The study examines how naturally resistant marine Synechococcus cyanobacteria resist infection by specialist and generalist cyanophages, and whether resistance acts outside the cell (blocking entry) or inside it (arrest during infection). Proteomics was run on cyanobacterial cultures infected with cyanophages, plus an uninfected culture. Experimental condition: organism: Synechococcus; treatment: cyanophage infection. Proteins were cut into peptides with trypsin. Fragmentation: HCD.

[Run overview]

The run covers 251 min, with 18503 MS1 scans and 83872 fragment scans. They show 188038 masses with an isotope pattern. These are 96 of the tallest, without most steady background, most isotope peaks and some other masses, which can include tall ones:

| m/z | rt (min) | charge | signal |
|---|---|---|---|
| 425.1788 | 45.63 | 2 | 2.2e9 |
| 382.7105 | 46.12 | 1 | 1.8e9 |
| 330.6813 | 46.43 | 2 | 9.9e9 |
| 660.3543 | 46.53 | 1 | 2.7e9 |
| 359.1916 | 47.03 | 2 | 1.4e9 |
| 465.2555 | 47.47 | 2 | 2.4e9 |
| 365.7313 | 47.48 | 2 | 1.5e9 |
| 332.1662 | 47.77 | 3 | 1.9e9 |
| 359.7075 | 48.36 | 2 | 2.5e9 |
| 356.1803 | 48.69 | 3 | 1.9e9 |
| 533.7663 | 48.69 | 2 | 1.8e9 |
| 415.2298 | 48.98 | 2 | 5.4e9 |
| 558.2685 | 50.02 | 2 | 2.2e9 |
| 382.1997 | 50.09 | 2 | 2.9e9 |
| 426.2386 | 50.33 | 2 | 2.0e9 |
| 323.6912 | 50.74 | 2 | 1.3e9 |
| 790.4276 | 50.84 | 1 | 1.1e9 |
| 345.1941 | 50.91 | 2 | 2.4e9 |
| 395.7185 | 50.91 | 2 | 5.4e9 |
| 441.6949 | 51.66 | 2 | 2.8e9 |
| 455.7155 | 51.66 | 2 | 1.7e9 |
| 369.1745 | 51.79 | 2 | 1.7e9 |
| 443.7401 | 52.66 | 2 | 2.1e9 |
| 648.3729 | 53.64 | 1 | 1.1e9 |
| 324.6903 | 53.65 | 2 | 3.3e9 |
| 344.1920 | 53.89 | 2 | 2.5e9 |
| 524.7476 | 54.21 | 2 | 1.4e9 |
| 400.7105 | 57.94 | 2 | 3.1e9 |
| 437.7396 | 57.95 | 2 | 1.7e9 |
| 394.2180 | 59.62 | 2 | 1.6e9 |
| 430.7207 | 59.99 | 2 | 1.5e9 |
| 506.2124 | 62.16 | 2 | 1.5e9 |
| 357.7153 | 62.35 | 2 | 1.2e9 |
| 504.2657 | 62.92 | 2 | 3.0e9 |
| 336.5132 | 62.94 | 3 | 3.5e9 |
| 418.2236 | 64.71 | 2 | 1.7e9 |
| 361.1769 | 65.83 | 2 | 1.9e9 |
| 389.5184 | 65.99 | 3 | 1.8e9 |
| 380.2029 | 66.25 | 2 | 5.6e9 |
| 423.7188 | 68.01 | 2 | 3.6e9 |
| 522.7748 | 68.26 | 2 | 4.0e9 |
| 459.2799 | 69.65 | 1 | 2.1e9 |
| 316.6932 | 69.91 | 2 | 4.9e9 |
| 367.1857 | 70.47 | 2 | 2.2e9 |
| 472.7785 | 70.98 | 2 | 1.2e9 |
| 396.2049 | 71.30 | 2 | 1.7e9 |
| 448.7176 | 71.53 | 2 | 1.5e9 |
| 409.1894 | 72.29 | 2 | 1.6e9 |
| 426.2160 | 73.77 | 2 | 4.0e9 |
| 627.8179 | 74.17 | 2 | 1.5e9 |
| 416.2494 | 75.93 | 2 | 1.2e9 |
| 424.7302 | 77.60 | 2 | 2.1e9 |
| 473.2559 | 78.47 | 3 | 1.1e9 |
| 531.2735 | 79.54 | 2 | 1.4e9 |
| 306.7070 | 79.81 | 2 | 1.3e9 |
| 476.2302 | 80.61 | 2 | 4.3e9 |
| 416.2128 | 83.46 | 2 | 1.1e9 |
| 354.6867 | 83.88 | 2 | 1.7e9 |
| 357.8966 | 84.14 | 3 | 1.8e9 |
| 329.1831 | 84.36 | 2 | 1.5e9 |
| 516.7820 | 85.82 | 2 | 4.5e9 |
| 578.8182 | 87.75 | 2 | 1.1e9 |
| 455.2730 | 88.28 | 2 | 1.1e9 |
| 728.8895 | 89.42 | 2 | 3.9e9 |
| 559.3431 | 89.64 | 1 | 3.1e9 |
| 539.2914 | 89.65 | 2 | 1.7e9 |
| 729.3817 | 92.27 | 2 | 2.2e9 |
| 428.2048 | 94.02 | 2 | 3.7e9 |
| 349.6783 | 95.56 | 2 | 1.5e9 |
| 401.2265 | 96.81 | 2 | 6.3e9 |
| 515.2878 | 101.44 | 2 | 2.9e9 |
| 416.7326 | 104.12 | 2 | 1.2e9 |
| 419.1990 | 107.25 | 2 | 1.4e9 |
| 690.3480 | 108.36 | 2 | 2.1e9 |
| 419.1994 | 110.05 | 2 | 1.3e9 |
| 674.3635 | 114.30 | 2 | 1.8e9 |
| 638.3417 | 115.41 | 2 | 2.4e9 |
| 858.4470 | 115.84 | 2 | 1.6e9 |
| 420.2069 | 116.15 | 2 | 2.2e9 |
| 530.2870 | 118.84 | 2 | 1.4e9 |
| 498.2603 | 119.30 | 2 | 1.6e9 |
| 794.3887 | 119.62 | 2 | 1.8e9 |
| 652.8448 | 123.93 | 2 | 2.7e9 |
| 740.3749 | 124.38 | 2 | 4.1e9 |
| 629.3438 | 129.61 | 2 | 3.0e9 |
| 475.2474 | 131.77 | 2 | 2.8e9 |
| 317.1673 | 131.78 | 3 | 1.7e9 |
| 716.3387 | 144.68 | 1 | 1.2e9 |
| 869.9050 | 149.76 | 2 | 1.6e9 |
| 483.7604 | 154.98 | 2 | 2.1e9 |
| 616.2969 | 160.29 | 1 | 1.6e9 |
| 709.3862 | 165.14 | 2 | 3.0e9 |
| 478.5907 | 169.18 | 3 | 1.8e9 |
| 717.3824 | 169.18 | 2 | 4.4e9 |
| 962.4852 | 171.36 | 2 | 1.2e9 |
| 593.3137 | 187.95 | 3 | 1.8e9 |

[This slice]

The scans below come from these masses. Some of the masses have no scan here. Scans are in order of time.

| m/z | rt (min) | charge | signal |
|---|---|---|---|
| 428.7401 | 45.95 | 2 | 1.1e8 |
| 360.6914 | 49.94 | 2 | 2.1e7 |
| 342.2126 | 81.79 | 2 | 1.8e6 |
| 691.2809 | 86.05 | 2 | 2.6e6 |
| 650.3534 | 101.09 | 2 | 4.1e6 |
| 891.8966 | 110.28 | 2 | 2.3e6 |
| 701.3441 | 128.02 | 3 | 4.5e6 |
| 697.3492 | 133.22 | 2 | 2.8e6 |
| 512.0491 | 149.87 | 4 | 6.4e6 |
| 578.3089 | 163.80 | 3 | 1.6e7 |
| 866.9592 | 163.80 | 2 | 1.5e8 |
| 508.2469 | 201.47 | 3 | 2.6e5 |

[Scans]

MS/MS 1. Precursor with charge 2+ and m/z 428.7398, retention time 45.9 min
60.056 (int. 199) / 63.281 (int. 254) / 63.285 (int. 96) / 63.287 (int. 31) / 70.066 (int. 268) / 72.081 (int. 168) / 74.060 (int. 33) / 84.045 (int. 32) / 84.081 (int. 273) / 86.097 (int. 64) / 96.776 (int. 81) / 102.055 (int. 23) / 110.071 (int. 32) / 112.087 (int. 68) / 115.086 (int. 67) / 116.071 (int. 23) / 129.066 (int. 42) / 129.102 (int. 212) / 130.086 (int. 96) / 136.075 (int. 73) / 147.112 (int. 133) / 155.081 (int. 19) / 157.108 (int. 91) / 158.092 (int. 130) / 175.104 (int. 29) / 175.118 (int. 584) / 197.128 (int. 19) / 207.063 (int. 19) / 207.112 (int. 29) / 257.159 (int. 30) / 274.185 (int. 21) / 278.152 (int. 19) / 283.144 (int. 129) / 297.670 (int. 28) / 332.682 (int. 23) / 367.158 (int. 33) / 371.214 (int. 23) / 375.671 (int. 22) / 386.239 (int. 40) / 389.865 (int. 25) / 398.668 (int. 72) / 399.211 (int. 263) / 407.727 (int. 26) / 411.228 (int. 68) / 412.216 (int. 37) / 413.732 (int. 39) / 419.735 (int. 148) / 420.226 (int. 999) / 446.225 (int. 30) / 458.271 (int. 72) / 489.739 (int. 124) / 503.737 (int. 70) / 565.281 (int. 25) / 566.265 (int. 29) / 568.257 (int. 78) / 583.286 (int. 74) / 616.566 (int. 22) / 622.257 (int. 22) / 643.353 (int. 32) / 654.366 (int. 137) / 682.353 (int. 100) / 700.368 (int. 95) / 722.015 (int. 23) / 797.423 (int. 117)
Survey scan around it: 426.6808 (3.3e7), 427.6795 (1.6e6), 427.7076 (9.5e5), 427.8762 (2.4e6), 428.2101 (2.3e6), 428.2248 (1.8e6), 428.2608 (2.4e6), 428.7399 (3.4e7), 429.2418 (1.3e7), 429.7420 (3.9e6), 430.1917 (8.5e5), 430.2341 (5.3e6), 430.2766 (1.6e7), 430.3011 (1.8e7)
Candidate: RGGQPSVR - firm
Assigned peaks: immonium P = 70.066, immonium V = 72.081, immonium Q-NH3 = 84.045, immonium R-NH3 = 112.087, y1-H2O = 157.108, y1-NH3 = 158.092, y1 = 175.118, y2-NH3 = 257.159, y2 = 274.185, b6-H2O^2 = 283.144, b7-H2O^2 = 332.682, a4 = 371.214, b4 = 399.211, int. QPSV = 412.216, parent-H2O^2 = 419.735, parent-NH3^2 = 420.226, y4 = 458.271, b6-H2O = 565.281, b6-NH3 = 566.265, b6 = 583.286, y6 = 643.353, a7 = 654.366, b7 = 682.353, y7 = 700.368

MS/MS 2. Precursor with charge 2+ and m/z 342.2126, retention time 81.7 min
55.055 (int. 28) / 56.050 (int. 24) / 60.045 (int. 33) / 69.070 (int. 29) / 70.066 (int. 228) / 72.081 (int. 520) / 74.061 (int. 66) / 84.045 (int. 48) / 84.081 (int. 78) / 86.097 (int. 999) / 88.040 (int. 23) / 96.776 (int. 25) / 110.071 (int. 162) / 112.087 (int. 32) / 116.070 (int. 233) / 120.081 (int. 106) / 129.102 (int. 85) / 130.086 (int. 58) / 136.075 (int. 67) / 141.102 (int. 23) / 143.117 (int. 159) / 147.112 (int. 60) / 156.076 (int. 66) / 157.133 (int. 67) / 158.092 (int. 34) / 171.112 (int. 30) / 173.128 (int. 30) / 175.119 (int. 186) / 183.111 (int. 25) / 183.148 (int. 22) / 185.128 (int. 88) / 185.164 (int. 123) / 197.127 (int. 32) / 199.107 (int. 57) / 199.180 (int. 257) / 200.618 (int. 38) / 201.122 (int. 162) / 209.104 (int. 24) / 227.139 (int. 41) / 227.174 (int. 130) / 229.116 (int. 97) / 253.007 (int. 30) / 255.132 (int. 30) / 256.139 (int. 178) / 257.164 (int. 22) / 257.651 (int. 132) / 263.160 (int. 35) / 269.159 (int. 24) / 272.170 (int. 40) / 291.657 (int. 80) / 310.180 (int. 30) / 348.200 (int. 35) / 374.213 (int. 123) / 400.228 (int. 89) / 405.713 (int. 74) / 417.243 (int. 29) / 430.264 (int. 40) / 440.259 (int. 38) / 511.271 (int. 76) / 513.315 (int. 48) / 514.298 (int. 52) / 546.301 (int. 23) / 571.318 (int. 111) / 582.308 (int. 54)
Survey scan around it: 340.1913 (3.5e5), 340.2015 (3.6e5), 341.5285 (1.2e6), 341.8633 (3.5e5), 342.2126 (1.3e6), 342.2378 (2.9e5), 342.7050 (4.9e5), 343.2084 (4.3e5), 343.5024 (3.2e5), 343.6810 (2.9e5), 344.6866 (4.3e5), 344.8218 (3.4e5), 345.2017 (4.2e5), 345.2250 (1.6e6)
Candidate: LAVPGAR - fair
Assigned peaks: immonium P = 70.066, immonium V = 72.081, immonium L/I = 86.097, immonium R-NH3 = 112.087, a2 = 157.133, y1-NH3 = 158.092, y1 = 175.119, b2 = 185.128, y4^2 = 200.618, y4 = 400.228

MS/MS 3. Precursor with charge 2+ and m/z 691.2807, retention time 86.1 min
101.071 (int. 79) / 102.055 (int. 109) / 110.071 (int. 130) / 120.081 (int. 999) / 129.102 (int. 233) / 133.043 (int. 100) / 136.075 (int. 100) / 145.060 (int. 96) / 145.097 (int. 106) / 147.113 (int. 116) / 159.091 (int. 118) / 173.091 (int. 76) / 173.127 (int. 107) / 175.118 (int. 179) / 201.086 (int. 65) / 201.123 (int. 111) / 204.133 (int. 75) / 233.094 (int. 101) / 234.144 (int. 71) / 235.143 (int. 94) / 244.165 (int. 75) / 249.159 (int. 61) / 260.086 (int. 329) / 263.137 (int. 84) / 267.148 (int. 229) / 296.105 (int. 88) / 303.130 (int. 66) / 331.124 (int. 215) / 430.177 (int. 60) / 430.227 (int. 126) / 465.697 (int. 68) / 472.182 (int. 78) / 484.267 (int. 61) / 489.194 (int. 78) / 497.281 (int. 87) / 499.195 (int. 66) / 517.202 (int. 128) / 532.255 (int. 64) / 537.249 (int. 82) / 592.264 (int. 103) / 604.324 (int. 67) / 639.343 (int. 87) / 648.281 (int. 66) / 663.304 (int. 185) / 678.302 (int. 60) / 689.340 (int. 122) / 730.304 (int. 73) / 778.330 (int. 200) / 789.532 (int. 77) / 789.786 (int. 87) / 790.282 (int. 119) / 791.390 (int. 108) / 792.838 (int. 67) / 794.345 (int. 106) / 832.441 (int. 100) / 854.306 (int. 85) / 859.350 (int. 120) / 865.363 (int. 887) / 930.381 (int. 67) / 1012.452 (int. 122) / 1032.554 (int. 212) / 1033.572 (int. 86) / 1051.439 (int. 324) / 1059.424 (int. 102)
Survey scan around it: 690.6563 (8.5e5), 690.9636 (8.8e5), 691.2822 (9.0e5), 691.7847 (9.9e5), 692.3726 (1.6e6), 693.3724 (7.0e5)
Candidate: SGDAWSDASQSDR - firm
Assigned peaks: immonium Q = 101.071, b2 = 145.060, immonium W = 159.091, y1 = 175.118, b3 = 260.086, a4 = 303.130, b4 = 331.124, b5-H2O = 499.195, b5 = 517.202, y5 = 592.264, y6 = 663.304, y7 = 778.330, y8 = 865.363, y9 = 1051.439
Another precursor seems to contribute: QDRDSGAEAEFAEQSSESK, 3+, precursor 690.97. Ions: y1 = 147.113, y2 = 234.144, y5 = 537.249, b7 = 730.304, y7 = 794.345, b8 = 859.350, y9 = 1012.452, b10 = 1059.424

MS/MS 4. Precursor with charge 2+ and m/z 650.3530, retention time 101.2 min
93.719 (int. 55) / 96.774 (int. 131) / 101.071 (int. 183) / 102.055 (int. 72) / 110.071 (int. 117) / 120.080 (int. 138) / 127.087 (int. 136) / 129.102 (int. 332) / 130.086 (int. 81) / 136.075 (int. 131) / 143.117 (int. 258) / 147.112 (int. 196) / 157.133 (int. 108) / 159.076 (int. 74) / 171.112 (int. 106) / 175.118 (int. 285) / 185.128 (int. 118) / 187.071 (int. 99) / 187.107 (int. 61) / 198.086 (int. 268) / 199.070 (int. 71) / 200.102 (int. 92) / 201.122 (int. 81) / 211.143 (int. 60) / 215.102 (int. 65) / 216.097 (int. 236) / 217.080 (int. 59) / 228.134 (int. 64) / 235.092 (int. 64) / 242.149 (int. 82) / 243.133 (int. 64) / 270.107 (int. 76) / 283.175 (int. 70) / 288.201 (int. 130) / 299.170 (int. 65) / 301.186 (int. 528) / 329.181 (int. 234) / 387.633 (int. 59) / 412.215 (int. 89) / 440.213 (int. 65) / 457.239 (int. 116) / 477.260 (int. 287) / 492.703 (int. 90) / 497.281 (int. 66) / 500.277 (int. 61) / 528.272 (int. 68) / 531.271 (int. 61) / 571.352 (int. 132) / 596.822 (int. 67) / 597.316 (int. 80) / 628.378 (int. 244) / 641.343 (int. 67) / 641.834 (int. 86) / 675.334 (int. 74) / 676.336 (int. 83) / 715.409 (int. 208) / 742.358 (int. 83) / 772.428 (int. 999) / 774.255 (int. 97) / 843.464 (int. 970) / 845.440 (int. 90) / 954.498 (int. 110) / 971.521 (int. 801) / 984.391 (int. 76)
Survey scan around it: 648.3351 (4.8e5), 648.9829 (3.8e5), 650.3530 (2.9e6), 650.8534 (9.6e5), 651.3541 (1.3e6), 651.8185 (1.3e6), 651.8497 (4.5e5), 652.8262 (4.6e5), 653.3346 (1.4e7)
Candidate: ASGIQAGSGPSVIR - firm
Assigned peaks: immonium Q = 101.071, int. GI-CO = 143.117, b2 = 159.076, int. GI = 171.112, y1 = 175.118, int. SV = 187.107, b3-H2O = 198.086, int. QA = 200.102, b3 = 216.097, int. IQ = 242.149, y2 = 288.201, int. GIQ = 299.170, a4 = 301.186, b4 = 329.181, b5-NH3 = 440.213, b5 = 457.239, y10-H2O^2 = 477.260, a6 = 500.277, b6 = 528.272, y5 = 571.352, y6 = 628.378, parent-H2O^2 = 641.343, parent-NH3^2 = 641.834, y7 = 715.409, y8 = 772.428, y9 = 843.464, y10-NH3 = 954.498, y10 = 971.521

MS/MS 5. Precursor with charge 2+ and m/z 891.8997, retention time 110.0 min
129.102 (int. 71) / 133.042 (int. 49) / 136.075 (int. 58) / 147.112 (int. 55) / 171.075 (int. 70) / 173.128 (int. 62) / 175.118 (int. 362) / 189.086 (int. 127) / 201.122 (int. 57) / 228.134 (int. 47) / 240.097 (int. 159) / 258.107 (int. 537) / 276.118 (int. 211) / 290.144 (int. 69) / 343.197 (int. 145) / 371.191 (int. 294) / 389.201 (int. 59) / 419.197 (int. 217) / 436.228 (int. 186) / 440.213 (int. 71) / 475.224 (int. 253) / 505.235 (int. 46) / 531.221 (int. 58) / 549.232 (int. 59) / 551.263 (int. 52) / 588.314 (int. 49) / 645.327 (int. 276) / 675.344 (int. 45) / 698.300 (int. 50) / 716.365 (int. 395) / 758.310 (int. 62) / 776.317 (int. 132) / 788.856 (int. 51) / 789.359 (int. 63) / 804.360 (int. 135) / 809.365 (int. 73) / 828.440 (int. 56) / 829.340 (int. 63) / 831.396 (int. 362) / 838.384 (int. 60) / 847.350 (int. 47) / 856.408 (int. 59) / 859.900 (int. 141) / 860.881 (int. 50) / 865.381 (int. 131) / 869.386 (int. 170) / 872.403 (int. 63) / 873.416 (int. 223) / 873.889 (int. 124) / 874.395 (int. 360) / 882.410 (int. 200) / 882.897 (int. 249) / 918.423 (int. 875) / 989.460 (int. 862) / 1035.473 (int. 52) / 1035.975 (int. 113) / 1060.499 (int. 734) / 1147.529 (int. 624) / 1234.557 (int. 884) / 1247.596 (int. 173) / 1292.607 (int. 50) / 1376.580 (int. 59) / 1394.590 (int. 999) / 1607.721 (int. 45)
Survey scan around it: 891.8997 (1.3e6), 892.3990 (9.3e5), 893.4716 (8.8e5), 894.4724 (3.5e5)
Candidate: TSSIC[Carbamidomethyl]SSAASDAGLNADR - firm
Assigned peaks: immonium C(cam) = 133.042, b2-H2O = 171.075, int. SI-CO = 173.128, y1 = 175.118, b2 = 189.086, int. SI = 201.122, int. LN = 228.134, b3-H2O = 258.107, b3 = 276.118, y2 = 290.144, b4-H2O = 371.191, b4 = 389.201, y4 = 475.224, b5-H2O = 531.221, b5 = 549.232, y5 = 588.314, y6 = 645.327, y7 = 716.365, b8-H2O = 776.317, y16-H2O^2 = 788.856, y16-H2O^2 13C = 789.359, y8 = 831.396, b9-H2O = 847.350, parent-H2O^2 = 882.897, y9 = 918.423, y10 = 989.460, y11 = 1060.499, y12 = 1147.529, y13 = 1234.557, y14-H2O = 1376.580, y14 = 1394.590

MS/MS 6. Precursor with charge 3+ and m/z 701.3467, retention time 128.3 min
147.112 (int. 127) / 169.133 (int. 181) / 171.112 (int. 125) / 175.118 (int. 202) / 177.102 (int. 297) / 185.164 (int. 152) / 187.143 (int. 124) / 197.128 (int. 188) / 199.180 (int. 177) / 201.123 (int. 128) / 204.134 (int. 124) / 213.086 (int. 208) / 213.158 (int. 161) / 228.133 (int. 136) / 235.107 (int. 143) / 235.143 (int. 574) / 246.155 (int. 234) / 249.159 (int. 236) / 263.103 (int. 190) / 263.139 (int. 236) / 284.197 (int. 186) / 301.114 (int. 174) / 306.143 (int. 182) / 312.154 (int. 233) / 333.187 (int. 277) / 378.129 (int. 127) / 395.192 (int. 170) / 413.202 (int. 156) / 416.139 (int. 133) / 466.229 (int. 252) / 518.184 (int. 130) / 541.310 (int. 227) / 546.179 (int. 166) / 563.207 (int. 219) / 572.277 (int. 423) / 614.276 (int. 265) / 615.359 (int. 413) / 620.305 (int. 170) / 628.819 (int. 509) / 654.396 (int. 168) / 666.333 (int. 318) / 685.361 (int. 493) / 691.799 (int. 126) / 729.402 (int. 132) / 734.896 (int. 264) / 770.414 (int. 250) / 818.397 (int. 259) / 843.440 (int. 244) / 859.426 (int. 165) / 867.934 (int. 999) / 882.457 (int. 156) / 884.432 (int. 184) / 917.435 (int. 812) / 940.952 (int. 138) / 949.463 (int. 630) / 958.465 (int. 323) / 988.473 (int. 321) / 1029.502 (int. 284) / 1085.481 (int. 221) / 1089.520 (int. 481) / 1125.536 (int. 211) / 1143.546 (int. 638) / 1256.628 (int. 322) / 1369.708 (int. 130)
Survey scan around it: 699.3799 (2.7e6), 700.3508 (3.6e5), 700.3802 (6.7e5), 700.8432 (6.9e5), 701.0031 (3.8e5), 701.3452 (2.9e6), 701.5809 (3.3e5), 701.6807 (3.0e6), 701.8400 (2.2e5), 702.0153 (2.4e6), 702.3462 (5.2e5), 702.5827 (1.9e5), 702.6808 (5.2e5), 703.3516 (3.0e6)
Candidate: FDDNAAVIINADNNPK[Carbamidomethyl]GTR - fair
Assigned peaks: y1 = 175.118, a2 = 235.107, b2 = 263.103, int. AVI = 284.197, int. DNA = 301.114, y3 = 333.187, b3 = 378.129, int. DDNA = 416.139, b5-NH3 = 546.179, b5 = 563.207, y10^2 = 572.277, y5 = 615.359, y11-NH3^2 = 620.305, y11^2 = 628.819, y12^2 = 685.361, y6 = 729.402, y13^2 = 734.896, y14^2 = 770.414, y7 = 843.440, y8 = 958.465, y9 = 1029.502, y10-H2O = 1125.536, y10 = 1143.546, y11 = 1256.628, y12 = 1369.708

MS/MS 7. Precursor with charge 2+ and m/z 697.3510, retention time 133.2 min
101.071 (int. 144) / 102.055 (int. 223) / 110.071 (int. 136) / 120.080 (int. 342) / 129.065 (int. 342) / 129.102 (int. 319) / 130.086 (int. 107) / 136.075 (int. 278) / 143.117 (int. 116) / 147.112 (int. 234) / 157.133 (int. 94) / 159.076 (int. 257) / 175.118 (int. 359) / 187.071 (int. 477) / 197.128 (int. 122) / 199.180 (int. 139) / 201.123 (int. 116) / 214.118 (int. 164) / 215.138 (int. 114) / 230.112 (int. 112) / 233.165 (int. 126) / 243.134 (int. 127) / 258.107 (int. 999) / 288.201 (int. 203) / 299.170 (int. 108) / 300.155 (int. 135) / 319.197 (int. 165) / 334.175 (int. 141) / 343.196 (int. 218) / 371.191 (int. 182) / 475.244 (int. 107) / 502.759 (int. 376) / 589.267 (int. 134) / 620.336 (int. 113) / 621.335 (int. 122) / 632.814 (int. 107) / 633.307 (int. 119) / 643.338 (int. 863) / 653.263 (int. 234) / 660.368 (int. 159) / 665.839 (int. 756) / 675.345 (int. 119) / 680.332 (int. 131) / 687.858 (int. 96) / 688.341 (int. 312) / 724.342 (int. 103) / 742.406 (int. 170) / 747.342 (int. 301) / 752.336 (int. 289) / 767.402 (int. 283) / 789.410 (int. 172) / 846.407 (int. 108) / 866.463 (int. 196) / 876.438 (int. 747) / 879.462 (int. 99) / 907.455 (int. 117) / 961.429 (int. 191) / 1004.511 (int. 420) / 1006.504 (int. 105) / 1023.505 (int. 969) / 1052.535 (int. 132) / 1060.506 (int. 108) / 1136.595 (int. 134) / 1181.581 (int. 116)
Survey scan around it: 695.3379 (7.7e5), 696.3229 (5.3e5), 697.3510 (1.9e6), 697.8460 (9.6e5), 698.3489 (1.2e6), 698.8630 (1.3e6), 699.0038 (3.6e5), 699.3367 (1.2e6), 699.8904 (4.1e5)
Candidate: AGEIFSENNLTAK - firm
Assigned peaks: a2 = 101.071, immonium E = 102.055, immonium F = 120.080, b2 = 129.065, y1-H2O = 129.102, y1-NH3 = 130.086, y1 = 147.112, int. GE-CO = 159.076, int. GE = 187.071, int. LT-H2O = 197.128, y2-NH3 = 201.123, int. LT = 215.138, a3 = 230.112, int. EI = 243.134, b3 = 258.107, int. GEI = 300.155, y3 = 319.197, a4 = 343.196, b4 = 371.191, y6-NH3 = 643.338, y6 = 660.368, parent-H2O^2 = 688.341, y7 = 789.410, y8 = 876.438, y9 = 1023.505, y10 = 1136.595

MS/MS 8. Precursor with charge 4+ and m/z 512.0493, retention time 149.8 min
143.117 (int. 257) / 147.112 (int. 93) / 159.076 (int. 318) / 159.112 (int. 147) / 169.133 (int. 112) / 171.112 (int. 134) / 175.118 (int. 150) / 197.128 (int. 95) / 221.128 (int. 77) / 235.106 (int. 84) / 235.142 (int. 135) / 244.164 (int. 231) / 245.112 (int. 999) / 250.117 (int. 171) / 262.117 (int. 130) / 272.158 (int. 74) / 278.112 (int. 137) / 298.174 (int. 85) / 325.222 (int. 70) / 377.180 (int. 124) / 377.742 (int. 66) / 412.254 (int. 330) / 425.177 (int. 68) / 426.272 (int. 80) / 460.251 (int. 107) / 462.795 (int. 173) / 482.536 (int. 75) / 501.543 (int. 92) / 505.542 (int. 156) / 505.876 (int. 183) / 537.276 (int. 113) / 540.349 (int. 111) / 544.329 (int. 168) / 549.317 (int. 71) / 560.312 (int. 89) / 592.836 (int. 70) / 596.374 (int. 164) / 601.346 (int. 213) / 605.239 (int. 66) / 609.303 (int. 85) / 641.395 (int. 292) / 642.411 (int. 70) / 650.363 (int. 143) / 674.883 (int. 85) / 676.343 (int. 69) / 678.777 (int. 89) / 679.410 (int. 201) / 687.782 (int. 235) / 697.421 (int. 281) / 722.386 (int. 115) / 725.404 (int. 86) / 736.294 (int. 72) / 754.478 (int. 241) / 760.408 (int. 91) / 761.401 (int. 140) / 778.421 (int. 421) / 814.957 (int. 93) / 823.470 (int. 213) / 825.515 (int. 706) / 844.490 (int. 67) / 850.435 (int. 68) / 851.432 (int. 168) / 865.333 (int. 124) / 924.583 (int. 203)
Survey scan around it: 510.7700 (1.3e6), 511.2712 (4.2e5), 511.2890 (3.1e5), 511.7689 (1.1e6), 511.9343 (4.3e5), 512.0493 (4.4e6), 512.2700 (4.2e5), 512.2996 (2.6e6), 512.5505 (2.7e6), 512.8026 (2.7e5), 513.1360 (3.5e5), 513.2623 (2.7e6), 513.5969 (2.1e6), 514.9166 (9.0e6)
Candidate: SAIKPVTFNYVALTKPAPK - firm
Assigned peaks: int. VA-CO = 143.117, y1 = 147.112, b2 = 159.076, int. PV-CO = 169.133, int. VA = 171.112, int. PV = 197.128, y2 = 244.164, int. NY-CO = 250.117, int. FN = 262.117, b3 = 272.158, int. NY = 278.112, y3-NH3 = 298.174, int. KPV = 325.222, int. NYV = 377.180, y7^2 = 377.742, y4 = 412.254, int. FNY = 425.177, int. KPVT = 426.272, y9^2 = 462.795, y5 = 540.349, y10^2 = 544.329, y15^3 = 549.317, y11-NH3^2 = 592.836, b6 = 596.374, y11^2 = 601.346, y6 = 641.395, y12^2 = 674.883, b7-H2O = 679.410, b7 = 697.421, y13^2 = 725.404, y7 = 754.478, y15-NH3^2 = 814.957, y15^2 = 823.470, y8 = 825.515, b8 = 844.490, y9 = 924.583

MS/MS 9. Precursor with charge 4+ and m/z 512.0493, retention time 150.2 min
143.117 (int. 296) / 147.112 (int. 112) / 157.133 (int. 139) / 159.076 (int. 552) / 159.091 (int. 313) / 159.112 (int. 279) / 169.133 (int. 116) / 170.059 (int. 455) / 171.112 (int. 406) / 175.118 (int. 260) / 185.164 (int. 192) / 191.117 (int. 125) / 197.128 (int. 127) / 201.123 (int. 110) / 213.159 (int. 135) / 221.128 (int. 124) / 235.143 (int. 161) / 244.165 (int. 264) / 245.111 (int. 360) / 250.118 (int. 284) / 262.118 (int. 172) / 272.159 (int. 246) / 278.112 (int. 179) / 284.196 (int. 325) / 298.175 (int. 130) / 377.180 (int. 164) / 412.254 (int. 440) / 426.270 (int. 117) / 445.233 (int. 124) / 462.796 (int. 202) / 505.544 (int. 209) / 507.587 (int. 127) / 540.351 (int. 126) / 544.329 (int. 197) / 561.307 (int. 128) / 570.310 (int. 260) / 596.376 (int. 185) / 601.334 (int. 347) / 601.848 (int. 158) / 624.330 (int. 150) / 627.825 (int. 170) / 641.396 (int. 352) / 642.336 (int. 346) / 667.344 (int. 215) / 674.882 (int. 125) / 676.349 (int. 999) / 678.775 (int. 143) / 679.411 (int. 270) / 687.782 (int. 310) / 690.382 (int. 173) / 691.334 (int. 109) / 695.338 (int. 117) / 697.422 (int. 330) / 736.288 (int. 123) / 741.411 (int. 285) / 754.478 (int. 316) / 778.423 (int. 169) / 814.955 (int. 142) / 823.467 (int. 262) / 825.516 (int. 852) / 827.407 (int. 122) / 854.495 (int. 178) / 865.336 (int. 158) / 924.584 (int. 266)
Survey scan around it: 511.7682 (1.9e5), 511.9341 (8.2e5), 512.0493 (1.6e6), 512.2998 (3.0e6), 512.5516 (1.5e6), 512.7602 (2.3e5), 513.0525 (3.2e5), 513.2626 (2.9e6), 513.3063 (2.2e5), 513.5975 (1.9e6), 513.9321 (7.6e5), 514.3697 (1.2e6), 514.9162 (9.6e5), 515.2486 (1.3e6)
The same precursor as scan 8 and at about the same time. Shared peaks include that scan's y6, y7, y8, y9, y9^2, y10^2, y12^2 and y15^2.
Candidate: SAIKPVTFNYVALTKPAPK - firm
Assigned peaks: y1 = 147.112, b2 = 159.076, y2 = 244.165, b3 = 272.159, int. VAL = 284.196, y3-NH3 = 298.175, int. NYV = 377.180, y4 = 412.254, int. KPVT = 426.270, y9^2 = 462.796, y5 = 540.351, y10^2 = 544.329, b6 = 596.376, y6 = 641.396, y12^2 = 674.882, b7-H2O = 679.411, b7 = 697.422, y7 = 754.478, y15-NH3^2 = 814.955, y15^2 = 823.467, y8 = 825.516, y9 = 924.584

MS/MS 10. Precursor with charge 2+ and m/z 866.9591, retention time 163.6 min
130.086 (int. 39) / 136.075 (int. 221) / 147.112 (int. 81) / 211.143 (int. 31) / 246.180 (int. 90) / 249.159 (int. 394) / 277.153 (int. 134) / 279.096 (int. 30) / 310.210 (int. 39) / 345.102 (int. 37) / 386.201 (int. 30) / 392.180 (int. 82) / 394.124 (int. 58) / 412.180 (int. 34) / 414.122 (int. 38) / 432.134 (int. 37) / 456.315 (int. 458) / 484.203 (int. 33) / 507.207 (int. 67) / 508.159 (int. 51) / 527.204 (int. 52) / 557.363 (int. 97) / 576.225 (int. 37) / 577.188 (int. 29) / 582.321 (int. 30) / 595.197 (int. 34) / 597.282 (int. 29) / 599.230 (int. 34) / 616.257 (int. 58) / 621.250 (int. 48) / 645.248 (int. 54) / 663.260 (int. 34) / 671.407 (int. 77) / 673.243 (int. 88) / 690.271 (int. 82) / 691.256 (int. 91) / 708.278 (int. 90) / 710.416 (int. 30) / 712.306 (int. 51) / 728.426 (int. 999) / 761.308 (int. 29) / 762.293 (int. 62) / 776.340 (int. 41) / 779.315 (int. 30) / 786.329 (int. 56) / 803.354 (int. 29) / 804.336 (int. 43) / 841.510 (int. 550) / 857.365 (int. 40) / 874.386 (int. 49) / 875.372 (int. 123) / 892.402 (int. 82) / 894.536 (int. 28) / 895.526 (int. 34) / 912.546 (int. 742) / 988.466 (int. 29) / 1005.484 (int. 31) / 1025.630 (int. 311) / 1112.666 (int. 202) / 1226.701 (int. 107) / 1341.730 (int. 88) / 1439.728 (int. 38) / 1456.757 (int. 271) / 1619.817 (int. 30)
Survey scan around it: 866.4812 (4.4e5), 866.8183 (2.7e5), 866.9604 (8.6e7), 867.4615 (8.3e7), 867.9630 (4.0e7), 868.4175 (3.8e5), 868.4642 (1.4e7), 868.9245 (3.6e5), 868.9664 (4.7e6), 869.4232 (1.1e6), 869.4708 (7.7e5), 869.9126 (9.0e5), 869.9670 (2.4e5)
Candidate: IYDDNSLAIGNTPLVK - firm
Assigned peaks: y1-NH3 = 130.086, immonium Y = 136.075, y1 = 147.112, int. PL = 211.143, y2 = 246.180, a2 = 249.159, b2 = 277.153, int. YD = 279.096, int. PLV = 310.210, int. DDN = 345.102, int. NSLA = 386.201, b3 = 392.180, int. YDD = 394.124, int. DDNS = 432.134, y4 = 456.315, b4 = 507.207, y5 = 557.363, b5 = 621.250, y6 = 671.407, b6-H2O = 690.271, b6-NH3 = 691.256, b6 = 708.278, y7-H2O = 710.416, y7 = 728.426, b7-H2O = 803.354, b7-NH3 = 804.336, y8 = 841.510, b8-H2O = 874.386, b8-NH3 = 875.372, b8 = 892.402, y9-H2O = 894.536, y9-NH3 = 895.526, y9 = 912.546, b9-NH3 = 988.466, b9 = 1005.484, y10 = 1025.630, y11 = 1112.666, y12 = 1226.701, y13 = 1341.730, y14-NH3 = 1439.728, y14 = 1456.757, y15 = 1619.817

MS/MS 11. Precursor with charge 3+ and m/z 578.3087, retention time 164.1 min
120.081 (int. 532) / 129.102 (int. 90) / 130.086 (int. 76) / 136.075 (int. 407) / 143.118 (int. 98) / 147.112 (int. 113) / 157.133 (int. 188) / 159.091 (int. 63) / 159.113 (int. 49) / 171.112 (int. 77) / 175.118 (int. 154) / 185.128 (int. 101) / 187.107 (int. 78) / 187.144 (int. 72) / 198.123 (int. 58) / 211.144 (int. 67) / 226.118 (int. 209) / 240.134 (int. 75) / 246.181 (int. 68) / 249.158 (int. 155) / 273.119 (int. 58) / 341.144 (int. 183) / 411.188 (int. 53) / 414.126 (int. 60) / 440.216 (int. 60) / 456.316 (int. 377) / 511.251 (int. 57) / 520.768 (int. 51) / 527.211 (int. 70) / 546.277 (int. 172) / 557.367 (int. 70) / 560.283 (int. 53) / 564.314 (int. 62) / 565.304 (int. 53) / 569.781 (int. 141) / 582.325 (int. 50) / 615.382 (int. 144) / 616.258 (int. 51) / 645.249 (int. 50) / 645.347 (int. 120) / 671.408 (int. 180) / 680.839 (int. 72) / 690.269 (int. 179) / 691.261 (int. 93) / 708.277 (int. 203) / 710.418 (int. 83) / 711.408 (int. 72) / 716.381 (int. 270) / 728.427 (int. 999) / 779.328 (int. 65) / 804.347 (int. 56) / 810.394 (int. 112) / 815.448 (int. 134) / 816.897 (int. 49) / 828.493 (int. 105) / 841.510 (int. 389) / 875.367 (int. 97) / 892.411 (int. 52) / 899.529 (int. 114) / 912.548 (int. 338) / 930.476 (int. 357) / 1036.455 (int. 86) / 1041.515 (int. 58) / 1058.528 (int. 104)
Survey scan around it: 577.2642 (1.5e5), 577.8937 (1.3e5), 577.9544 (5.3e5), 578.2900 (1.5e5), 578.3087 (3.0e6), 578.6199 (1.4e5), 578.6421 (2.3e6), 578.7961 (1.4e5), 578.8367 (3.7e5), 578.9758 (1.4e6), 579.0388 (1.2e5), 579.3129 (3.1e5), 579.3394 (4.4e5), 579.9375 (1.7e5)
The same neutral mass as scan 10, in a different charge state and at about the same time. Shared peaks include that scan's y1, y2, y4, y5, y6, y7, y8 and y9.
Candidate: IYDDNSLAIGNTPLVK - firm
Assigned peaks: y1-H2O = 129.102, y1-NH3 = 130.086, immonium Y = 136.075, int. IG-CO = 143.118, y1 = 147.112, int. LA-CO = 157.133, int. IG = 171.112, int. LA = 185.128, int. PL = 211.144, y2 = 246.181, a2 = 249.158, int. GNT = 273.119, y4 = 456.316, y5 = 557.367, y6 = 671.408, b6-H2O = 690.269, b6-NH3 = 691.261, b6 = 708.277, y7-H2O = 710.418, y7-NH3 = 711.408, y7 = 728.427, b7-NH3 = 804.347, y8 = 841.510, b8-NH3 = 875.367, b8 = 892.411, y9 = 912.548

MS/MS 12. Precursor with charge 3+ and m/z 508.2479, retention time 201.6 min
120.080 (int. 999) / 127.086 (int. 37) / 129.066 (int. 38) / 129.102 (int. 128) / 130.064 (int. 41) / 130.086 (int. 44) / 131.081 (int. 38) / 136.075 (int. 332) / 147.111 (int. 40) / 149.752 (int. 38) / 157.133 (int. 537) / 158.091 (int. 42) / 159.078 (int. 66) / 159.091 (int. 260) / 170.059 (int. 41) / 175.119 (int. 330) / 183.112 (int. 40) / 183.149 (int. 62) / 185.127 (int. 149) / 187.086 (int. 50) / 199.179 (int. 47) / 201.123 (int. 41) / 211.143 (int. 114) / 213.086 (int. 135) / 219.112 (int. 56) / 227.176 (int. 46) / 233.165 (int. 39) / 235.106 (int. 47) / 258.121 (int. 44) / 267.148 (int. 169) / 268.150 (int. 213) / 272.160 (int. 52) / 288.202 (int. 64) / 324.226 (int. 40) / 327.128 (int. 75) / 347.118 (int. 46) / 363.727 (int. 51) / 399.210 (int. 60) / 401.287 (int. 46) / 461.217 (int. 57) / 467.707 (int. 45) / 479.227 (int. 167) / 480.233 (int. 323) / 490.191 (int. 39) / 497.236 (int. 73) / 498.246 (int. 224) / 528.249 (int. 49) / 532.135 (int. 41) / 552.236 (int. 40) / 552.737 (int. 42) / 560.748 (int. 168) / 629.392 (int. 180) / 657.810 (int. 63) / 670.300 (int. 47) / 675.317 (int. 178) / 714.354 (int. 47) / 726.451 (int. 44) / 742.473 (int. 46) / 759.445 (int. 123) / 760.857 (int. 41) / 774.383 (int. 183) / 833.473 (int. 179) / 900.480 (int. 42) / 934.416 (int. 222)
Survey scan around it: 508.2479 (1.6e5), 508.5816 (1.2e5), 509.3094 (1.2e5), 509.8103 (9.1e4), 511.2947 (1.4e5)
Candidate: ALFAWC[Carbamidomethyl]VFESHR - firm
Assigned peaks: immonium F = 120.080, a2 = 157.133, y1-NH3 = 158.091, immonium W = 159.091, y1 = 175.119, b2 = 185.127, int. FA = 219.112, int. AW = 258.121, int. WC[Carbamidomethyl] = 347.118, y3 = 399.210, y7^2 = 467.707, y4 = 528.249, y8-NH3^2 = 552.236, y8-NH3^2 13C = 552.737, y8^2 = 560.748, y5 = 675.317, y6 = 774.383, y7 = 934.416

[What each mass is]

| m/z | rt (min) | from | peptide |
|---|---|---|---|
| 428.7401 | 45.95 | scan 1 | RGGQPSVR |
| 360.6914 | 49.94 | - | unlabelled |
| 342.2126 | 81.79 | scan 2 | LAVPGAR (uncertain) |
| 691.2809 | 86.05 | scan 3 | SGDAWSDASQSDR |
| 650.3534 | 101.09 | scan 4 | ASGIQAGSGPSVIR |
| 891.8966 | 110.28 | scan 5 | TSSIC[Carbamidomethyl]SSAASDAGLNADR |
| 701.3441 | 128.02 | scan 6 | FDDNAAVIINADNNPK[Carbamidomethyl]GTR (uncertain) |
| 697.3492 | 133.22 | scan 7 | AGEIFSENNLTAK |
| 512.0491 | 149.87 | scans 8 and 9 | SAIKPVTFNYVALTKPAPK |
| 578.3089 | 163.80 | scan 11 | IYDDNSLAIGNTPLVK |
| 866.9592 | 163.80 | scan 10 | IYDDNSLAIGNTPLVK |
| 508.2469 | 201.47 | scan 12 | ALFAWC[Carbamidomethyl]VFESHR |